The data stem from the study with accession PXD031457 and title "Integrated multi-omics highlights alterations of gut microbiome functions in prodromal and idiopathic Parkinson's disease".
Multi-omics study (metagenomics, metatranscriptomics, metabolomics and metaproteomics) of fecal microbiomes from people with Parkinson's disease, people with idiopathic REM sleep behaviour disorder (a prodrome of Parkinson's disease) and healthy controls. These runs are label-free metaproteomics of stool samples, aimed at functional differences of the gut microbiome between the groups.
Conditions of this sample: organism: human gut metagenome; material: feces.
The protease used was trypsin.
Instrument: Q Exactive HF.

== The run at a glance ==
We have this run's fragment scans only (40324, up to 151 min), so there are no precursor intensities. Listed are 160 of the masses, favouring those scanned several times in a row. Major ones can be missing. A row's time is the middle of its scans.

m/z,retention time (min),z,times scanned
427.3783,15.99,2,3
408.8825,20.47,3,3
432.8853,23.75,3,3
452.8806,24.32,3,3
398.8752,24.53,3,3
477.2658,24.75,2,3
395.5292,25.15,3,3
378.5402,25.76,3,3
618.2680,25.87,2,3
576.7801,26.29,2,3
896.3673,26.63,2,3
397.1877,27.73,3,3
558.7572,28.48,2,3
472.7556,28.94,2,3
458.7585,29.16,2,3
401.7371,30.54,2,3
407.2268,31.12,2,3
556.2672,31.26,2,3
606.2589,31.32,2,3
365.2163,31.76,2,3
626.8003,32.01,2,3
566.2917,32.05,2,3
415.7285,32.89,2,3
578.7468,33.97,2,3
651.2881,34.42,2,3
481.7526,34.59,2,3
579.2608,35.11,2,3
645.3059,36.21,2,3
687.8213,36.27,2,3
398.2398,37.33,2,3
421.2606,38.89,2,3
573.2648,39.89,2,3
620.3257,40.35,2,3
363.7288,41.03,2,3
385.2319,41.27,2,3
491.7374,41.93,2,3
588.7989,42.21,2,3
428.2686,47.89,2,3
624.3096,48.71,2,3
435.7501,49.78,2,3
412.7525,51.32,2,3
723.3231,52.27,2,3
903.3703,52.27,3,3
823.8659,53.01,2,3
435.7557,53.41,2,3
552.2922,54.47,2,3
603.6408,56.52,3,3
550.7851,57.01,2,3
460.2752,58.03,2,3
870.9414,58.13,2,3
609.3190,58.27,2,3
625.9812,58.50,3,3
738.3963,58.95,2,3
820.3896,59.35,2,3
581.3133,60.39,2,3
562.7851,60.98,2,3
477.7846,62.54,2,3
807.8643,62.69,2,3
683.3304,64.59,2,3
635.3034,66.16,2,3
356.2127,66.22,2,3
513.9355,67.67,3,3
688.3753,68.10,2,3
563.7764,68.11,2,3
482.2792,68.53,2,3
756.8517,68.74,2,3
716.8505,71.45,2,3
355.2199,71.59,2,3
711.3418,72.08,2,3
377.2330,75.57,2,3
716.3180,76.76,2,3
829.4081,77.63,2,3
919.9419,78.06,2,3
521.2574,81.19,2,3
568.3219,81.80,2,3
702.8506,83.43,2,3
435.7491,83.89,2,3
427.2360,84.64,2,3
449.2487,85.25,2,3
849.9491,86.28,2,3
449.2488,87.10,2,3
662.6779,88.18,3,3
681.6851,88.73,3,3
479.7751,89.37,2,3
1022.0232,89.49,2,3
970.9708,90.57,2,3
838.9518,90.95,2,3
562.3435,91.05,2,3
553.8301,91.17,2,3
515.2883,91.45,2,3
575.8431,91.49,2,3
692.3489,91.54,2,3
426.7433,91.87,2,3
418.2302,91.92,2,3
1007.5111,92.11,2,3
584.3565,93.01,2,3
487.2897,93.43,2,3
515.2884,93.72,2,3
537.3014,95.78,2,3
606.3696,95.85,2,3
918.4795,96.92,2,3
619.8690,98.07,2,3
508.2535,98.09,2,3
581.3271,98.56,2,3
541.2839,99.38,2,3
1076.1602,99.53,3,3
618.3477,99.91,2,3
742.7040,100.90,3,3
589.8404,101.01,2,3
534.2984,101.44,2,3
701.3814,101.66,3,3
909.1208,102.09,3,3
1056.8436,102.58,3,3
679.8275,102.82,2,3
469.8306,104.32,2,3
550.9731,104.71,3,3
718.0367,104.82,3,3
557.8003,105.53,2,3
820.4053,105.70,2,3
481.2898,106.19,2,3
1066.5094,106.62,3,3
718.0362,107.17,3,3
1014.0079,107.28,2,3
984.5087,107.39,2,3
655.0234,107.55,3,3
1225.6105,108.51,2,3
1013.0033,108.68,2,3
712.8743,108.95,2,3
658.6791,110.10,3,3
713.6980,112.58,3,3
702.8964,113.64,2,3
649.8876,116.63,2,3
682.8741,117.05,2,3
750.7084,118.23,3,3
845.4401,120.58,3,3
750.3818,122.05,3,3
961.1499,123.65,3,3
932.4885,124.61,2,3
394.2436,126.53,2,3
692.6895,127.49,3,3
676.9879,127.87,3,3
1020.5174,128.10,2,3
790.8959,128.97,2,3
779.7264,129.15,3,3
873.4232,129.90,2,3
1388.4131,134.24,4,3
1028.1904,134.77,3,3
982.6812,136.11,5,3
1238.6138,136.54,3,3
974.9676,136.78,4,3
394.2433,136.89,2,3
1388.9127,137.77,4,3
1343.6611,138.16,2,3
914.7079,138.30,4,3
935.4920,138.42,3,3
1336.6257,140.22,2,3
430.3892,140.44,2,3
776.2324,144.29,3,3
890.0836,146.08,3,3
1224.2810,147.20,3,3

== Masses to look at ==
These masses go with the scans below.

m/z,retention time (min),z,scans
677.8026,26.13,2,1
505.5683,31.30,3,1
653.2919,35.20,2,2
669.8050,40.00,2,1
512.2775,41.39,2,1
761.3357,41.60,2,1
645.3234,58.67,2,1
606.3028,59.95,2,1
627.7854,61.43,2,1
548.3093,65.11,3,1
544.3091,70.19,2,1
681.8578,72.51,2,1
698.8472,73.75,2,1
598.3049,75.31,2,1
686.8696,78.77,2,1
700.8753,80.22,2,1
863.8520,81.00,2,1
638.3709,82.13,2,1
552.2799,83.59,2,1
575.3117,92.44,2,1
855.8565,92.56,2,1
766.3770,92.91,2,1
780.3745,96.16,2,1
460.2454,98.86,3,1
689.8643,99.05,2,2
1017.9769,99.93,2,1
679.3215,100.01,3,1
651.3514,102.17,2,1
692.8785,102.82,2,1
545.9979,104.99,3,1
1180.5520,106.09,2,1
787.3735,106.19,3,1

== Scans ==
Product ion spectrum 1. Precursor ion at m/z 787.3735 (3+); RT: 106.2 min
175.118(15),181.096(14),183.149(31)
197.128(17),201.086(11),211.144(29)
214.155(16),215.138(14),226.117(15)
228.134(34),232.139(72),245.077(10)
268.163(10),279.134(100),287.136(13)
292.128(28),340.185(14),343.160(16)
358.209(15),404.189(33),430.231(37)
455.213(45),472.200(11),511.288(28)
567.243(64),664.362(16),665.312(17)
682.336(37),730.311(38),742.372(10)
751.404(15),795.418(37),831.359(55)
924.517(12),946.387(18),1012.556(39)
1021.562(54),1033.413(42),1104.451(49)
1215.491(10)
Peaks accounted for: 175.118 y1 +R, 232.139 y2 +G, 404.189 y4 +GD, 567.243 y5 +Y, 730.311 y6 +Y, 831.359 y7 +T, 946.387 y8 +D, 1033.413 y9 +S, 1104.451 y10 +A, 268.163 b3 +GIP, 1215.491 y11-NH3, 287.136 int QAS, 340.185 int PLE, 343.160 int DLN, 455.213 int PLED, 472.200 int EDLN, 682.336 int PLEDLN
ID: GIPLEDLNIYQASDTYYGDGR
Estimated probability: 99%

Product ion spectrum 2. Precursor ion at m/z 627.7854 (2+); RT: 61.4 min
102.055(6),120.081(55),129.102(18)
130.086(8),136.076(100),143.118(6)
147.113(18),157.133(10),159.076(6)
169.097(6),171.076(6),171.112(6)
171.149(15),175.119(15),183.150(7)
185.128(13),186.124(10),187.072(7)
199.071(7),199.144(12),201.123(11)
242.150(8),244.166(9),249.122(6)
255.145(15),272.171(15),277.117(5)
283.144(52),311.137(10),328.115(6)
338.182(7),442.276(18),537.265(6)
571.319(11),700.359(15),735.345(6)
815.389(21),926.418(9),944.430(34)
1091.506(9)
Peaks accounted for: 175.119 y1 +R, 272.171 y2 +P, 442.276 y4 +GL, 571.319 y5 +E, 700.359 y6 +E, 815.389 y7 +D, 944.430 y8 +E, 1091.506 y9 +F, 311.137 b2 +YF, 255.145 y2-NH3, 926.418 y8-H2O, 283.144 a2, 143.118 int GL-CO, 159.076 int EG-CO, 171.112 int GL, 187.072 int EG, 249.122 int FE-CO, 277.117 int FE, 102.055 Imm-E, 120.081 Imm-F, 136.076 Imm-Y
ID: YFEDEEGLPR
Estimated probability: 99%

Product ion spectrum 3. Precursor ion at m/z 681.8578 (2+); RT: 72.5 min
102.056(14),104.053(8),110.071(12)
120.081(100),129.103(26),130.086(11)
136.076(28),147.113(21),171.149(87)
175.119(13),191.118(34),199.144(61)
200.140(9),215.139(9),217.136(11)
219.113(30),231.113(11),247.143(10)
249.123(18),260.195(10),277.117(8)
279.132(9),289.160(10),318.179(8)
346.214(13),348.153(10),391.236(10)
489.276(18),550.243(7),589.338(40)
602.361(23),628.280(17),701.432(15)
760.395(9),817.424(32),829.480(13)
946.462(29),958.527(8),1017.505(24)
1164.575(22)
Peaks accounted for: 147.113 y1 +K, 260.195 y2 +L, 391.236 y3 +M, 589.338 y5 +PT, 760.395 y7 +GN, 817.424 y8 +G, 946.462 y9 +E, 1017.505 y10 +A, 1164.575 y11 +F, 199.144 b2 +VV, 346.214 b3 +F, 129.103 y1-H2O, 130.086 y1-NH3, 171.149 a2, 191.118 int FA-CO, 219.113 int FA, 247.143 int VF, 318.179 int VFA, 348.153 int FAE, 102.056 Imm-E, 104.053 Imm-M, 120.081 Imm-F
ID: VVFAEGGNPTMLK
Estimated probability: 99%

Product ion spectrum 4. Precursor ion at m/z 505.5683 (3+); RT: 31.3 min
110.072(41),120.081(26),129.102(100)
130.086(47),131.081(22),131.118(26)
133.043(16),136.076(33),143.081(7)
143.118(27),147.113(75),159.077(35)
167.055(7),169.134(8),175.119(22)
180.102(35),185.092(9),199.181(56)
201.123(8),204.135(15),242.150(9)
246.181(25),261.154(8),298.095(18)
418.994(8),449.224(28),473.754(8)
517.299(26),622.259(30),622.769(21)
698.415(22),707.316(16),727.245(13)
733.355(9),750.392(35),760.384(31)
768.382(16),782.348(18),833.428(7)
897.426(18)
Peaks accounted for: 147.113 y1 +K, 246.181 y2 +V, 517.299 y5 +PSS, 760.384 y8 +GGE, 449.224 y9 2+ +H, 707.316 y14 2+, 159.077 b2 +TG, 129.102 y1-H2O, 130.086 y1-NH3, 131.081 a2, 185.092 int PS, 110.072 Imm-H, 133.043 Imm-C(cam)
ID: TGIC[Carbamidomethyl]GEHGGEPSSVK
Estimated probability: 99%

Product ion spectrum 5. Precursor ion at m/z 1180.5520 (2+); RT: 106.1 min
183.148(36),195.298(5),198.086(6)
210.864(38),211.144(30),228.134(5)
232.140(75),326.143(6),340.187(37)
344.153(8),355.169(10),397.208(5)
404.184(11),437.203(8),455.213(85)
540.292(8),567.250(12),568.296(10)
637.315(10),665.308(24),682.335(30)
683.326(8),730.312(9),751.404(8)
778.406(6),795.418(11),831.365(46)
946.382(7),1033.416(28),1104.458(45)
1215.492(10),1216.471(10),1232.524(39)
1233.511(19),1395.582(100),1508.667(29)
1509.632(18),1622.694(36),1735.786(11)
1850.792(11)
The same neutral mass as scan 1, in a different charge state and at about the same time. Recurring here: scan 1's y2, y4, y5, y6, y7, y8, y9 and y10.
Peaks accounted for: 232.140 y2 +GR, 404.184 y4 +GD, 567.250 y5 +Y, 730.312 y6 +Y, 831.365 y7 +T, 946.382 y8 +D, 1033.416 y9 +S, 1104.458 y10 +A, 1232.524 y11 +Q, 1395.582 y12 +Y, 1508.667 y13 +I, 1622.694 y14 +N, 1735.786 y15 +L, 1850.792 y16 +D, 1215.492 y11-NH3, 183.148 int IP-CO, 211.144 int IP, 228.134 int LN, 340.187 int PLE, 455.213 int PLED, 568.296 int PLEDL, 682.335 int PLEDLN, 1233.511 y11 isotope
ID: GIPLEDLNIYQASDTYYGDGR
Estimated probability: 99%

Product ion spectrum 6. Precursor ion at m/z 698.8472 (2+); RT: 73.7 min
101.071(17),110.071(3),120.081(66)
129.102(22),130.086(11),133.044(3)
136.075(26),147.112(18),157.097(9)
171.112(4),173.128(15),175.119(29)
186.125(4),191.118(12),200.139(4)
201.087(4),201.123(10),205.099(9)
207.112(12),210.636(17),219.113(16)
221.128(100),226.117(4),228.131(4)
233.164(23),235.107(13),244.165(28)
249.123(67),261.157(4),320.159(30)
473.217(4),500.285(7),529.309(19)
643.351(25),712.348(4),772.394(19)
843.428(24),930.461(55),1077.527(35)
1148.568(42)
Peaks accounted for: 175.119 y1 +R, 529.309 y5, 643.351 y6 +N, 772.394 y7 +E, 843.428 y8 +A, 930.461 y9 +S, 1077.527 y10 +F, 1148.568 y11 +A, 249.123 b2 +TF, 320.159 b3 +A, 221.128 a2, 129.102 int GV-CO, 157.097 int GV, 191.118 int FA-CO, 201.087 int AE, 207.112 int FS-CO, 219.113 int FA, 235.107 int FS, 120.081 Imm-F
ID: TFAFSAENPTGVR
Estimated probability: 99%

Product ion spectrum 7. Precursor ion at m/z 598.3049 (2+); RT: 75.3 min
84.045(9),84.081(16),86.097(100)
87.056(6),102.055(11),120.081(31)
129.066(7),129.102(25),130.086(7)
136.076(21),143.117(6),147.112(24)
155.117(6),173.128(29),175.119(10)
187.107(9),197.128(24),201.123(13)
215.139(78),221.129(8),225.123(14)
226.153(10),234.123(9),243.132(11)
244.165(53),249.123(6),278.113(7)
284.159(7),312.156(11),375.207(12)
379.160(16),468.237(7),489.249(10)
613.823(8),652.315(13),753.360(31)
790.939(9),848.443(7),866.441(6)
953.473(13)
Peaks accounted for: 147.112 y1 +K, 244.165 y2 +P, 375.207 y3 +M, 489.249 y4 +N, 652.315 y5 +Y, 753.360 y6 +T, 866.441 y7 +L, 953.473 y8 +S, 243.132 b2 +EL, 129.102 y1-H2O, 130.086 y1-NH3, 226.153 y2-H2O, 848.443 y7-H2O, 468.237 y8-H2O 2+, 225.123 b2-H2O, 312.156 b3-H2O, 102.055 a1, 215.139 a2, 173.128 int LS-CO, 201.123 int LS, 278.113 int YN, 379.160 int TYN, 84.045 Imm-E-H2O, 84.081 Imm-K-NH3, 86.097 Imm-L/I, 87.056 Imm-N, 136.076 Imm-Y
ID: ELSLTYNMPK
Estimated probability: 99%

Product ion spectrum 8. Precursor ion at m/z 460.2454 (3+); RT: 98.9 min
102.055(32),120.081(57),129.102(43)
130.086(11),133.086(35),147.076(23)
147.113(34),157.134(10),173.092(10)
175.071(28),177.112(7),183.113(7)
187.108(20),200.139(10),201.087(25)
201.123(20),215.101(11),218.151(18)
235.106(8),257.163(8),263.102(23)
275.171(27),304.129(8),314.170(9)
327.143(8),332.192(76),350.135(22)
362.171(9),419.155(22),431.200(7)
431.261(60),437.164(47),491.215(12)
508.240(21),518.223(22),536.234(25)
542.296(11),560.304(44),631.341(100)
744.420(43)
Peaks accounted for: 147.113 y1 +K, 218.151 y2 +A, 275.171 y3 +G, 332.192 y4 +G, 431.261 y5 +V, 560.304 y6 +E, 631.341 y7 +A, 744.420 y8 +L, 175.071 b2 +SS, 437.164 b4 +FD, 536.234 b5 +V, 129.102 y1-H2O, 130.086 y1-NH3, 200.139 y2-H2O, 201.123 y2-NH3, 257.163 y3-H2O, 542.296 y6-H2O, 304.129 b3-H2O, 419.155 b4-H2O, 518.223 b5-H2O, 147.076 a2, 508.240 a5, 173.092 int AE-CO, 187.108 int DV-CO, 201.087 int AE, 215.101 int DV, 235.106 int SF, 263.102 int FD, 314.170 int DVV, 350.135 int SFD, 362.171 int FDV, 102.055 Imm-E, 120.081 Imm-F
ID: SSFDVVLAEVGGAK
Estimated probability: 99%

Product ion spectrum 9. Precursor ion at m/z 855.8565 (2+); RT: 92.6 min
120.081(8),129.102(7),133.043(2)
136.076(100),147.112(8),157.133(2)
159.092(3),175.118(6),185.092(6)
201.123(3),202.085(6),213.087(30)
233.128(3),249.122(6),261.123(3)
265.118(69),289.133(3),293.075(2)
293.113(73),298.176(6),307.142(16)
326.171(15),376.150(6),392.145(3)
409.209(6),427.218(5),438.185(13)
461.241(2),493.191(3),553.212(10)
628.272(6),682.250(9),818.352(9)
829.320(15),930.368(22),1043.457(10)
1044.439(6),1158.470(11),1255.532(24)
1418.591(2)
Peaks accounted for: 147.112 y1 +K, 307.142 y2 +C[Carbamidomethyl], 438.185 y3 +M, 682.250 y5 +ED, 829.320 y6 +F, 930.368 y7 +T, 1043.457 y8 +I, 1255.532 y10 +PD, 628.272 y10 2+, 1418.591 y11 +Y, 293.113 b2 +YE, 129.102 y1-H2O, 289.133 y2-H2O, 265.118 a2, 185.092 int PD-CO, 213.087 int PD, 233.128 int YP-CO, 249.122 int TF, 261.123 int YP, 326.171 int PDI, 376.150 int YPD, 392.145 int FED, 427.218 int PDIT, 493.191 int TFED, 120.081 Imm-F, 133.043 Imm-C(cam), 136.076 Imm-Y
ID: YEYPDITFEDMC[Carbamidomethyl]K
Estimated probability: 99%

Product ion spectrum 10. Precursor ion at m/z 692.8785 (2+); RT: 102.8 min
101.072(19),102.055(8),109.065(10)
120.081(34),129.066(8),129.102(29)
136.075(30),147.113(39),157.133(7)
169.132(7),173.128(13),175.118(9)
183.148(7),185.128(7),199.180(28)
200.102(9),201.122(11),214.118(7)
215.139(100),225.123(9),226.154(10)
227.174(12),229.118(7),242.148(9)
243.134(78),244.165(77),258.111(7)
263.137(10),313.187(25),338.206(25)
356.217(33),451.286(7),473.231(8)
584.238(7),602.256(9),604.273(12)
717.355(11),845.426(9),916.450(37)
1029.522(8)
Peaks accounted for: 147.113 y1 +K, 244.165 y2 +P, 473.231 y4 +ND, 604.273 y5 +M, 717.355 y6 +I, 845.426 y7 +Q, 916.450 y8 +A, 1029.522 y9 +L, 243.134 b2 +EI, 356.217 b3 +L, 129.102 y1-H2O, 226.154 y2-H2O, 225.123 b2-H2O, 338.206 b3-H2O, 451.286 b4-H2O, 102.055 a1, 215.139 a2, 157.133 int LA-CO, 185.128 int LA, 199.180 int IL-CO, 200.102 int AQ, 227.174 int IL, 242.148 int QI, 313.187 int LAQ, 101.072 Imm-Q
ID: EILLAQIMNDPK
Estimated probability: 99%

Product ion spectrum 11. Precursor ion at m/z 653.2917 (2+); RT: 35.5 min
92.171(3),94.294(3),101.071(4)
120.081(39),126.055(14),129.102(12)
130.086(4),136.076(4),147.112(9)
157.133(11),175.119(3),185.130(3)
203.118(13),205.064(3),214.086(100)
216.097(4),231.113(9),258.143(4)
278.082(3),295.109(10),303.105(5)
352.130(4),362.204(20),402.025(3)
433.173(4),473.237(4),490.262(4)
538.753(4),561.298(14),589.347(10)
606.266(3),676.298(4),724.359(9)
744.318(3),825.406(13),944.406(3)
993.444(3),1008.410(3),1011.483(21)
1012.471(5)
Peaks accounted for: 147.112 y1 +K, 362.204 y3 +SQ, 490.262 y4 +Q, 561.298 y5 +A, 724.359 y6 +Y, 825.406 y7 +T, 1011.483 y9 +GE, 295.109 b2 +FM[Oxidation], 352.130 b3 +G, 129.102 y1-H2O, 130.086 y1-NH3, 258.143 y2-NH3, 473.237 y4-NH3, 993.444 y9-H2O, 231.113 b2-CH4SO, 205.064 int M[Oxidation]G, 216.097 int QS, 101.071 Imm-Q, 120.081 Imm-F, 136.076 Imm-Y, 1012.471 y9 isotope
ID: FM[Oxidation]GETYAQSQK
Estimated probability: 99%

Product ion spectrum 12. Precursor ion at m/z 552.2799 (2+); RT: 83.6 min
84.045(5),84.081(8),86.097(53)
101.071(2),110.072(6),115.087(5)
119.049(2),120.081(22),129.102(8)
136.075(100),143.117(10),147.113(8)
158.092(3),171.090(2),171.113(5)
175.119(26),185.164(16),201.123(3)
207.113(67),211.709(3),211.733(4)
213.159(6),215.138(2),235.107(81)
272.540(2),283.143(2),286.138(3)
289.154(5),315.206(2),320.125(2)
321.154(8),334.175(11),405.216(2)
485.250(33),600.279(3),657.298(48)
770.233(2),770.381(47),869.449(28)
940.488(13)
Peaks accounted for: 175.119 y1 +R, 485.250 y3 +FY, 600.279 y4 +D, 657.298 y5 +G, 770.381 y6 +L, 869.449 y7 +V, 940.488 y8 +A, 235.107 b2 +YA, 334.175 b3 +V, 158.092 y1-NH3, 321.154 y2-NH3, 207.113 a2, 143.117 int AV-CO, 171.113 int AV, 185.164 int VL-CO, 213.159 int VL, 286.138 int LGD, 320.125 int GDF, 86.097 Imm-L/I, 120.081 Imm-F, 136.075 Imm-Y
ID: YAVLGDFYR
Estimated probability: 99%

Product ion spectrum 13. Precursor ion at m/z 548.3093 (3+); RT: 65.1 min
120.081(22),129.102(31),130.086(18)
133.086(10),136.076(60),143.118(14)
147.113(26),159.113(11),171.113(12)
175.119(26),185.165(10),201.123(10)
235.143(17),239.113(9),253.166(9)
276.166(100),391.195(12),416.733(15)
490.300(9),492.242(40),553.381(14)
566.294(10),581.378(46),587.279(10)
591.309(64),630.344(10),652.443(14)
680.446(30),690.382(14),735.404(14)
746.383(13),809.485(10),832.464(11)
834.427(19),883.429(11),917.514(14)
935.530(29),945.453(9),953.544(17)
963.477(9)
Peaks accounted for: 175.119 y1 +R, 276.166 y2 +T, 391.195 y3 +D, 492.242 y4 +T, 591.309 y5 +V, 690.382 y6 +V, 834.427 y8 +GS, 963.477 y9 +E, 581.378 b5, 680.446 b6 +V, 809.485 b7 +E, 953.544 b9 +GS, 945.453 y9-H2O, 253.166 b2-NH3, 935.530 b9-H2O, 553.381 a5, 652.443 a6, 201.123 int VT
ID: IRPTLVEGSVVTDTR
Estimated probability: 99%

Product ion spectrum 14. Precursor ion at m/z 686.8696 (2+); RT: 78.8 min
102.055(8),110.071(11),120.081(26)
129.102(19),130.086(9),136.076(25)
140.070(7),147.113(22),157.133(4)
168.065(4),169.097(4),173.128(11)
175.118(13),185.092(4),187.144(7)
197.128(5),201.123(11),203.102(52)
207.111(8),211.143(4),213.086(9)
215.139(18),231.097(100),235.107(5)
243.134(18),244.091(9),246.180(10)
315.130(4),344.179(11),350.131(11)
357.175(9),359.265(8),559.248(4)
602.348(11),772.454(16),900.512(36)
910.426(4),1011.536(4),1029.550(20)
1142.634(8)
Peaks accounted for: -
ID: none found

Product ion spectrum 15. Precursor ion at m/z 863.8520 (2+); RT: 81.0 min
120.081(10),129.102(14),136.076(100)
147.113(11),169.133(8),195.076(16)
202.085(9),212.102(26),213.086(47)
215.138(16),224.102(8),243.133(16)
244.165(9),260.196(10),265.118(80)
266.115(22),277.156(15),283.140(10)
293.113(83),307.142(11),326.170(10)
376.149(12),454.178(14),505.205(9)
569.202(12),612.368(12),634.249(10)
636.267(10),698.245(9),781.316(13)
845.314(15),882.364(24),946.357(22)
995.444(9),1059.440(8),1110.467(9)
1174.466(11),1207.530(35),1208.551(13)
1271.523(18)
Against scan 9, this peptide measures about 15.99 Da heavier. Shared peaks include scan 9's b2, y1 and y2. Shifted by that mass: that scan's y3 to 454.178, y5 to 698.245, y6 to 845.314, y7 to 946.357, y8 to 1059.440.
Peaks accounted for: 147.113 y1 +K, 307.142 y2 +C[Carbamidomethyl], 454.178 y3 +M[Oxidation], 569.202 y4 +D, 698.245 y5 +E, 845.314 y6 +F, 946.357 y7 +T, 1059.440 y8 +I, 1174.466 y9 +D, 1271.523 y10 +P, 636.267 y10 2+, 293.113 b2 +YE, 129.102 y1-H2O, 505.205 y4-CH4SO, 634.249 y5-CH4SO, 781.316 y6-CH4SO, 882.364 y7-CH4SO, 995.444 y8-CH4SO, 1110.467 y9-CH4SO, 1207.530 y10-CH4SO, 265.118 a2, 213.086 int PD, 215.138 int IT, 326.170 int PDI, 376.149 int YPD, 120.081 Imm-F, 136.076 Imm-Y, 1208.551 y10-CH4SO isotope
ID: YEYPDITFEDM[Oxidation]C[Carbamidomethyl]K
Estimated probability: 99%

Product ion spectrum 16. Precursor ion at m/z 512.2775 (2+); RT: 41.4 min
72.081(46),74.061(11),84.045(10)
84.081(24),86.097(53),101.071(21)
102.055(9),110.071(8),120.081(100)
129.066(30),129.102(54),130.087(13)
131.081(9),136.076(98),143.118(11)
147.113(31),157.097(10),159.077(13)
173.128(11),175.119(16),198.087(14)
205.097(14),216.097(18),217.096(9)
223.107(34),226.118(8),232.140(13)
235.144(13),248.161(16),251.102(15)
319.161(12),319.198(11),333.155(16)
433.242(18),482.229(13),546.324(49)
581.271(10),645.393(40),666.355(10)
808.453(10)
Peaks accounted for: 147.113 y1 +K, 248.161 y2 +T, 319.198 y3 +A, 433.242 y4 +N, 546.324 y5 +L, 645.393 y6 +V, 808.453 y7 +Y, 129.066 b2 +AG, 216.097 b3 +S, 129.102 y1-H2O, 130.087 y1-NH3, 198.087 b3-H2O, 101.071 a2, 223.107 int SY-CO, 251.102 int SY, 72.081 Imm-V, 74.061 Imm-T, 84.081 Imm-K-NH3, 86.097 Imm-L/I, 136.076 Imm-Y
ID: AGSYVLNATK
Estimated probability: 99%

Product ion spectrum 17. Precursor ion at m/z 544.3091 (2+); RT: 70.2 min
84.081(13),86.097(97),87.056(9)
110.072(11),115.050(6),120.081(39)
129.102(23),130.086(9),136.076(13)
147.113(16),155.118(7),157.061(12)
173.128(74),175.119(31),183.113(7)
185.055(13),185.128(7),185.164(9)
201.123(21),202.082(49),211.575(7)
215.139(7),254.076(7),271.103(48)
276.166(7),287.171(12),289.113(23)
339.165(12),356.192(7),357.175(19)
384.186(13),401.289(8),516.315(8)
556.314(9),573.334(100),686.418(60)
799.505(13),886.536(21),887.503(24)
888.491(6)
Peaks accounted for: 175.119 y1 +R, 276.166 y2 +T, 573.334 y5 +PSI, 287.171 y5 2+, 686.418 y6 +L, 799.505 y7 +I, 886.536 y8 +S, 202.082 b2 +SN, 289.113 b3 +S, 556.314 y5-NH3, 185.055 b2-NH3, 271.103 b3-H2O, 384.186 b4-H2O, 173.128 int SI-CO, 183.113 int SI-H2O, 201.123 int SI, 215.139 int IT, 86.097 Imm-L/I, 87.056 Imm-N
ID: SNSILPSITR
Estimated probability: 99%

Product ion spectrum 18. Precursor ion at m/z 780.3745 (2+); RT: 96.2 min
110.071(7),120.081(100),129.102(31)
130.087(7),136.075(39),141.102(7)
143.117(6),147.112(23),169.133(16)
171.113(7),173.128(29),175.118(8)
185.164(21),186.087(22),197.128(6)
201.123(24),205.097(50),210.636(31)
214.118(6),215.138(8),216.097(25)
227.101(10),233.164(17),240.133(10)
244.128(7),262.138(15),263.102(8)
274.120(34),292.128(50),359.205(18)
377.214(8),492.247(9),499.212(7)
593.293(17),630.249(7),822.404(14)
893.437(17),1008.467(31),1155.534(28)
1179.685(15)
Peaks accounted for: 147.112 y1 +K, 262.138 y2 +S[Formyl], 492.247 y4 +MV, 593.293 y5 +T, 822.404 y7 +TQ, 893.437 y8 +A, 1008.467 y9 +D, 1155.534 y10 +F, 205.097 b2 +FG, 292.128 b3 +S, 129.102 y1-H2O, 130.087 y1-NH3, 244.128 y2-H2O, 274.120 b3-H2O, 173.128 int SL-CO, 201.123 int SL, 263.102 int FD, 120.081 Imm-F
ID: FGSLFDATQTMVS[Formyl]K
Estimated probability: 90%

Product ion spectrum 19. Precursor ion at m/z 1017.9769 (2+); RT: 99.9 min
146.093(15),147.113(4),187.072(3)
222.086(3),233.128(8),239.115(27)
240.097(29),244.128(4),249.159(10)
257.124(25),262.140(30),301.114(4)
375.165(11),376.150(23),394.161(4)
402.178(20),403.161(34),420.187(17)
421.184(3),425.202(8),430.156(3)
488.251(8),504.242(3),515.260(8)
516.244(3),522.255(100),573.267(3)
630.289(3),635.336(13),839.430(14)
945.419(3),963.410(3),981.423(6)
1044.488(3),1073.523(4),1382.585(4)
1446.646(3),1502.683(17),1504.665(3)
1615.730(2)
Peaks accounted for: 147.113 y1 +K, 262.140 y2 +D, 425.202 y3 +Y, 522.255 y4 +P, 635.336 y5 +L, 839.430 y7 +GF, 1073.523 y9 +SF, 1502.683 y14, 257.124 b2 +QQ, 420.187 b3 +Y, 244.128 y2-H2O, 504.242 y4-H2O, 239.115 b2-H2O, 240.097 b2-NH3, 402.178 b3-H2O, 403.161 b3-NH3, 515.260 b4-H2O, 516.244 b4-NH3, 573.267 b5-NH3, 630.289 b6-NH3, 1382.585 b13-H2O, 187.072 int GE, 301.114 int GGGE, 376.150 int PYD, 421.184 b3 isotope
ID: QQYIGGGEESFGFLPYDK
Estimated probability: 99%

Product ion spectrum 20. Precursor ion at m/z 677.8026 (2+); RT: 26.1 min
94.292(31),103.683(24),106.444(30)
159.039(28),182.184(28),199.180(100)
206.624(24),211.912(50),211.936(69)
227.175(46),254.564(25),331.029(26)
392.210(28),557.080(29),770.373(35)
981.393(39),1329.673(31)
Peaks accounted for: 392.210 y4, 981.393 y9, 227.175 b2 +LI, 199.180 a2
ID: LIM[Oxidation]GC[Carbamidomethyl]NEETGSK
Estimated probability: 90%

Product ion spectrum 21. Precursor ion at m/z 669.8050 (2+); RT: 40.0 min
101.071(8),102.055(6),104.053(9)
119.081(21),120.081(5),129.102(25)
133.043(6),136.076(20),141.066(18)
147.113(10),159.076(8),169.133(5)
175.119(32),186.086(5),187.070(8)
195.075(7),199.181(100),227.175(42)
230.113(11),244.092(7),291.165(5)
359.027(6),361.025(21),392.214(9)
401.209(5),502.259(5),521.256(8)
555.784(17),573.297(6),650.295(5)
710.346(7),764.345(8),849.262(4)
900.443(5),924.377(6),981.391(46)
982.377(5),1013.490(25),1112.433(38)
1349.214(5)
Against scan 20, the neutral mass is about 16.00 Da lighter. Shared peaks include scan 20's b2, y4 and y9.
Peaks accounted for: 147.113 y1 +K, 291.165 y3 +GS, 392.214 y4 +T, 521.256 y5 +E, 650.295 y6 +E, 764.345 y7 +N, 924.377 y8 +C[Carbamidomethyl], 981.391 y9 +G, 1112.433 y10 +M, 227.175 b2 +LI, 129.102 y1-H2O, 199.181 a2, 141.066 int TG-H2O, 159.076 int TG, 244.092 int NE, 102.055 Imm-E, 104.053 Imm-M, 133.043 Imm-C(cam)
ID: LIMGC[Carbamidomethyl]NEETGSK
Estimated probability: 99%

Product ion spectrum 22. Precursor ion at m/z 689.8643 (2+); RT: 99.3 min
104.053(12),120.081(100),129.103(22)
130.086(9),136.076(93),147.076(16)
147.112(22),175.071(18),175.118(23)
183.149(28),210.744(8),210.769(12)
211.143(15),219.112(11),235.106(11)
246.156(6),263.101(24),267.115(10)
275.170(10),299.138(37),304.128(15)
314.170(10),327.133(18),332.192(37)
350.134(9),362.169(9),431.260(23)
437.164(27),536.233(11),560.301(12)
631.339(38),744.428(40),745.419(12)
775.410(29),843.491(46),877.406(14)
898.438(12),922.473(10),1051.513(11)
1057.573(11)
Same neutral mass as scan 8, in a different charge state and at about the same time. Shared peaks include that scan's b5, y1, y3, y4, y5, y6, y7 and y8.
Peaks accounted for: 147.112 y1 +K, 275.170 y3 +GA, 332.192 y4 +G, 431.260 y5 +V, 560.301 y6 +E, 631.339 y7 +A, 744.428 y8 +L, 843.491 y9 +V, 175.071 b2 +SS, 437.164 b4 +FD, 536.233 b5 +V, 129.103 y1-H2O, 130.086 y1-NH3, 304.128 b3-H2O, 147.076 a2, 235.106 int SF, 263.101 int FD, 314.170 int DVV, 350.134 int SFD, 362.169 int FDV, 120.081 Imm-F, 745.419 y8 isotope
ID: SSFDVVLAEVGGAK
Estimated probability: 99%

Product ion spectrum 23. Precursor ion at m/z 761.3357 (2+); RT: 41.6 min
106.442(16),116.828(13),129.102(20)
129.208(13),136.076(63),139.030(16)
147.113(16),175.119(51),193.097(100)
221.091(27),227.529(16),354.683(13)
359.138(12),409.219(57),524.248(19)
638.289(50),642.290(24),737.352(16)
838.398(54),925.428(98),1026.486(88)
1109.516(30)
Peaks accounted for: 175.119 y1 +R, 409.219 y3 +AY, 524.248 y4 +D, 638.289 y5 +N, 737.352 y6 +V, 838.398 y7 +T, 925.428 y8 +S, 1026.486 y9 +T, 221.091 b2 +GY, 1109.516 y10-CH4SO, 642.290 y11-H2O 2+, 193.097 a2, 136.076 Imm-Y
ID: GYQM[Oxidation]TSTVNDAYR
Estimated probability: 99%

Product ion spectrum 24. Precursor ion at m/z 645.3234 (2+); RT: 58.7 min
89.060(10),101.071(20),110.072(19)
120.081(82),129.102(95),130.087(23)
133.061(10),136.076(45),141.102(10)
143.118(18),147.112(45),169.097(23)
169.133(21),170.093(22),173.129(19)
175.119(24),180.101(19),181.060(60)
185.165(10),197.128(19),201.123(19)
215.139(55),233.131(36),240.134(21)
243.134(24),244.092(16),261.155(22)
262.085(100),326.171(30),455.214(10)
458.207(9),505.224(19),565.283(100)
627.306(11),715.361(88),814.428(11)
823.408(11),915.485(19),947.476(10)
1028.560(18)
Peaks accounted for: 147.112 y1 +K, 261.155 y2 +N, 505.224 y4 +DE, 715.361 y6 +PL, 814.428 y7 +V, 915.485 y8 +T, 1028.560 y9 +I, 262.085 b2 +NM[Oxidation], 129.102 y1-H2O, 130.087 y1-NH3, 458.207 b4-H2O, 326.171 int PLD, 455.214 int PLDE
ID: NM[Oxidation]ITVPLDENK
Estimated probability: 99%

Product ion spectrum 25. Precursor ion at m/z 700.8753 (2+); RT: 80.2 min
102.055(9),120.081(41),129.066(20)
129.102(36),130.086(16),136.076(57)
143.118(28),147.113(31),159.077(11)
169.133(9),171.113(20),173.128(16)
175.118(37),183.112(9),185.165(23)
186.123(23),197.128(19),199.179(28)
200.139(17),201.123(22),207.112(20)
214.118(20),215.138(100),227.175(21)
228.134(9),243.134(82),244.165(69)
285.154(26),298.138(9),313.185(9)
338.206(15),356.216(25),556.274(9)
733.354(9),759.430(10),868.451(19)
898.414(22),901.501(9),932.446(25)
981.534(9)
Relative to scan 10, the neutral mass is about 15.99 Da heavier. Recurring here: that scan's b2, b3, y1 and y2. Shifted by that mass: scan 10's y6 to 733.354, y8 to 932.446.
Peaks accounted for: 147.113 y1 +K, 244.165 y2 +P, 733.354 y6, 932.446 y8 +AQ, 243.134 b2 +EI, 356.216 b3 +L, 129.102 y1-H2O, 130.086 y1-NH3, 556.274 y5-CH4SO, 868.451 y8-CH4SO, 981.534 y9-CH4SO, 338.206 b3-H2O, 102.055 a1, 215.138 a2, 313.185 int LAQ
ID: EILLAQIM[Oxidation]NDPK
Estimated probability: 99%

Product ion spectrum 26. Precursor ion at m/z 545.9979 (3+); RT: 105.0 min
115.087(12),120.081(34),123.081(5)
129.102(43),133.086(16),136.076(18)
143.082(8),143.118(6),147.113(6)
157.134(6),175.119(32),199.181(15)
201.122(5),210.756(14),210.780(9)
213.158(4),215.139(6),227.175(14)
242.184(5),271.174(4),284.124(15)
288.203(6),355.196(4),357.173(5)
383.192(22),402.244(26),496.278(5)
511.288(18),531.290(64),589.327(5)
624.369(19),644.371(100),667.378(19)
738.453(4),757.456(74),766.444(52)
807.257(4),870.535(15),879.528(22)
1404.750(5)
Peaks accounted for: 175.119 y1 +R, 288.203 y2 +L, 402.244 y3 +N, 531.290 y4 +E, 644.371 y5 +L, 757.456 y6 +L, 870.535 y7 +L, 143.082 b2 +AA, 667.378 b7, 766.444 b8 +V, 879.528 b9 +L, 271.174 y2-NH3, 738.453 y13-H2O 2+, 115.087 a2, 199.181 int LL-CO, 213.158 int VL, 227.175 int LL, 242.184 int LK, 284.124 int PGE, 357.173 int LEN, 383.192 int PGEV, 496.278 int PGEVL
ID: AALKPGEVLLLENLR
Estimated probability: 99%

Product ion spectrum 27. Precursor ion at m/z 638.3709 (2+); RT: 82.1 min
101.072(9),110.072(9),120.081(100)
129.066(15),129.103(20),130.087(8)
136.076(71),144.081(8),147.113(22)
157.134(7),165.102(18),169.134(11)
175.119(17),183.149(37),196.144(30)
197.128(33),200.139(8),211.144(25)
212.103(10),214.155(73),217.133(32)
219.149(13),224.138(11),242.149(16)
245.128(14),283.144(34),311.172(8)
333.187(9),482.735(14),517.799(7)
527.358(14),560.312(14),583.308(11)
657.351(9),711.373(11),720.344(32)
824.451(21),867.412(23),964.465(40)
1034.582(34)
Peaks accounted for: 147.113 y1 +K, 583.308 y5, 711.373 y6 +Q, 824.451 y7 +I, 1034.582 y9 +PI, 517.799 y9 2+, 242.149 b2 +QI, 129.103 y1-H2O, 130.087 y1-NH3, 224.138 b2-H2O, 101.072 a1, 214.155 a2, 120.081 Imm-F
ID: QIPIIQSTTFK
Estimated probability: 99%

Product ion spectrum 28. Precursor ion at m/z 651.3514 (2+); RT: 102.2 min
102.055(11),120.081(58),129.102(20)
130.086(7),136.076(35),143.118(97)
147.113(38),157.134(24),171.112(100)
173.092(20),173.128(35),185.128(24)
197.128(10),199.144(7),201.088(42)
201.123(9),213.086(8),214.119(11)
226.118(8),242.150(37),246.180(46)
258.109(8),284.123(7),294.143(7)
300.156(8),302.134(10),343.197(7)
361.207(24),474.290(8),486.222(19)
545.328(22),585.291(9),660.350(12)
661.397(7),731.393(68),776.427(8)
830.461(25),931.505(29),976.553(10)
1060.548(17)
Peaks accounted for: 147.113 y1 +K, 246.180 y2 +V, 361.207 y3 +D, 474.290 y4 +L, 545.328 y5 +A, 660.350 y6 +D, 731.393 y7 +A, 830.461 y8 +V, 931.505 y9 +T, 1060.548 y10 +E, 171.112 b2 +GL, 242.150 b3 +A, 129.102 y1-H2O, 130.086 y1-NH3, 343.197 y3-H2O, 143.118 a2, 157.134 int LA-CO, 173.092 int AE-CO, 173.128 int TV-CO, 185.128 int LA, 201.088 int AE, 201.123 int TV, 258.109 int ADA, 284.123 int AET-H2O, 300.156 int DAL, 302.134 int AET, 102.055 Imm-E
ID: GLAETVADALDVK
Estimated probability: 99%

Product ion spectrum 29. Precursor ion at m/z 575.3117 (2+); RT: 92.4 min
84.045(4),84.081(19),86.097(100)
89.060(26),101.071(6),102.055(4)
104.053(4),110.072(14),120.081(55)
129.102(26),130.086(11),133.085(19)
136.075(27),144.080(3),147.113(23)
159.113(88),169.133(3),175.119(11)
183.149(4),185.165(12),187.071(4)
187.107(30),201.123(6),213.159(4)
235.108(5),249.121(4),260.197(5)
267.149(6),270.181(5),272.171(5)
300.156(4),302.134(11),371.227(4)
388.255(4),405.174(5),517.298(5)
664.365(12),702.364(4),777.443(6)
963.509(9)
Peaks accounted for: 147.113 y1 +K, 260.197 y2 +L, 388.255 y3 +Q, 517.298 y4 +E, 664.365 y5 +F, 777.443 y6 +L, 963.509 y8 +DA, 187.107 b2 +SV, 302.134 b3 +D, 129.102 y1-H2O, 130.086 y1-NH3, 371.227 y3-NH3, 159.113 a2, 187.071 int DA, 300.156 int DAL, 405.174 int FEQ, 84.045 Imm-E-H2O, 84.081 Imm-K-NH3, 86.097 Imm-L/I, 101.071 Imm-Q, 102.055 Imm-E, 120.081 Imm-F
ID: SVDALFEQLK
Estimated probability: 99%

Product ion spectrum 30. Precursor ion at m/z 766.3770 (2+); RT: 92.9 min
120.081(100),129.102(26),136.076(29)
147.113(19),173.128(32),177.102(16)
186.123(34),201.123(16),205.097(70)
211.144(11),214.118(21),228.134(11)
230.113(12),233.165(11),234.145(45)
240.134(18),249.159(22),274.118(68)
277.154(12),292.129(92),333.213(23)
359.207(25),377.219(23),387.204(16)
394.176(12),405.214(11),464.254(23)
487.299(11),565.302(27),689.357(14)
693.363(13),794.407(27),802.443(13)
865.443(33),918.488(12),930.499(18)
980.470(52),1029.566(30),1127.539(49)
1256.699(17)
Compared with scan 18, the neutral mass is about 28.00 Da lighter. Recurring here: that scan's b2, b3 and y1. Shifted by that mass: scan 18's y2 to 234.145, y4 to 464.254, y5 to 565.302, y7 to 794.407, y8 to 865.443.
Peaks accounted for: 147.113 y1 +K, 234.145 y2 +S, 333.213 y3 +V, 464.254 y4 +M, 565.302 y5 +T, 693.363 y6 +Q, 794.407 y7 +T, 865.443 y8 +A, 980.470 y9 +D, 1127.539 y10 +F, 205.097 b2 +FG, 292.129 b3 +S, 405.214 b4 +L, 129.102 y1-H2O, 274.118 b3-H2O, 387.204 b4-H2O, 177.102 a2, 377.219 a4, 173.128 int SL-CO, 201.123 int SL, 230.113 int TQ, 120.081 Imm-F
ID: FGSLFDATQTMVSK
Estimated probability: 99%

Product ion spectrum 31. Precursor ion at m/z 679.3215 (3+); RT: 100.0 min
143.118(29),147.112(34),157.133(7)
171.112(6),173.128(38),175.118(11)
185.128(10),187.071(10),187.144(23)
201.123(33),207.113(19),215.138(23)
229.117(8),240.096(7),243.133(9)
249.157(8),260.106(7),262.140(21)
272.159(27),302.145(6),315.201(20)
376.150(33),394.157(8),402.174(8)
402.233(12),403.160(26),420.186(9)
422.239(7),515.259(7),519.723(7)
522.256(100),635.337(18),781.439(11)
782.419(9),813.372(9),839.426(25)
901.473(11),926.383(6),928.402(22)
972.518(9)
Peaks accounted for: 147.112 y1 +K, 262.140 y2 +D, 522.256 y4 +PY, 635.337 y5 +L, 782.419 y6 +F, 839.426 y7 +G, 420.186 b3 +QQY, 240.096 b2-NH3, 402.174 b3-H2O, 403.160 b3-NH3, 515.259 b4-H2O, 376.150 int PYD
ID: QQYIGGGEESFGFLPYDK at M+1
Estimated probability: 90%

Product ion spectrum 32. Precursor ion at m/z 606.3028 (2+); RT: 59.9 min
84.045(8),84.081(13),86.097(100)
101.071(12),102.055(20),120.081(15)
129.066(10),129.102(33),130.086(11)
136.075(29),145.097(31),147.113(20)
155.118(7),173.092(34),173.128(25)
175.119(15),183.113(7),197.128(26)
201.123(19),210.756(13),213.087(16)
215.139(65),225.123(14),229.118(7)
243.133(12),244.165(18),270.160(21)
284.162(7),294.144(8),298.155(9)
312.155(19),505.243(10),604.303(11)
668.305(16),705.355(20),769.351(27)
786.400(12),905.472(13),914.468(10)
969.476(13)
Compared with scan 7, the neutral mass is about 16.00 Da heavier. Shared peaks include that scan's b2, y1 and y2. Shifted by that mass: that scan's y4 to 505.243, y5 to 668.305, y6 to 769.351, y8 to 969.476.
Peaks accounted for: 147.113 y1 +K, 244.165 y2 +P, 505.243 y4 +NM[Oxidation], 668.305 y5 +Y, 769.351 y6 +T, 969.476 y8 +SL, 243.133 b2 +EL, 129.102 y1-H2O, 130.086 y1-NH3, 604.303 y5-CH4SO, 705.355 y6-CH4SO, 905.472 y8-CH4SO, 225.123 b2-H2O, 312.155 b3-H2O, 102.055 a1, 215.139 a2, 173.128 int LS-CO, 183.113 int LS-H2O, 201.123 int LS, 84.045 Imm-E-H2O, 84.081 Imm-K-NH3, 86.097 Imm-L/I, 136.075 Imm-Y
ID: ELSLTYNM[Oxidation]PK
Estimated probability: 99%

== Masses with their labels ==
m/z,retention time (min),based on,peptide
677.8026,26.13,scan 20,LIM[Oxidation]GC[Carbamidomethyl]NEETGSK
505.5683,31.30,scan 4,TGIC[Carbamidomethyl]GEHGGEPSSVK
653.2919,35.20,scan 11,FM[Oxidation]GETYAQSQK
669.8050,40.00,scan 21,LIMGC[Carbamidomethyl]NEETGSK
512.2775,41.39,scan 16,AGSYVLNATK
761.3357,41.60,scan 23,GYQM[Oxidation]TSTVNDAYR
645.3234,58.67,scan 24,NM[Oxidation]ITVPLDENK
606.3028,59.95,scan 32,ELSLTYNM[Oxidation]PK
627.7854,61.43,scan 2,YFEDEEGLPR
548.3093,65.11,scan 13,IRPTLVEGSVVTDTR
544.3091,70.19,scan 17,SNSILPSITR
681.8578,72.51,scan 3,VVFAEGGNPTMLK
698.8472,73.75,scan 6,TFAFSAENPTGVR
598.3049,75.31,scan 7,ELSLTYNMPK
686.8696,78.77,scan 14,no label
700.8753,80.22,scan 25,EILLAQIM[Oxidation]NDPK
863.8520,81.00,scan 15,YEYPDITFEDM[Oxidation]C[Carbamidomethyl]K
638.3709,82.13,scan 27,QIPIIQSTTFK
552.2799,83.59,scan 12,YAVLGDFYR
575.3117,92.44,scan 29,SVDALFEQLK
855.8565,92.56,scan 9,YEYPDITFEDMC[Carbamidomethyl]K
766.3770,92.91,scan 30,FGSLFDATQTMVSK
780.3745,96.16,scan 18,FGSLFDATQTMVS[Formyl]K
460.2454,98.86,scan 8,SSFDVVLAEVGGAK
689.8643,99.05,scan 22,SSFDVVLAEVGGAK
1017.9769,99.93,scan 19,QQYIGGGEESFGFLPYDK
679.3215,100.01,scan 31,QQYIGGGEESFGFLPYDK at M+1
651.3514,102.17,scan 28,GLAETVADALDVK
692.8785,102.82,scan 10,EILLAQIMNDPK
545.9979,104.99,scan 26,AALKPGEVLLLENLR
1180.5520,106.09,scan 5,GIPLEDLNIYQASDTYYGDGR
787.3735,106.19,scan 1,GIPLEDLNIYQASDTYYGDGR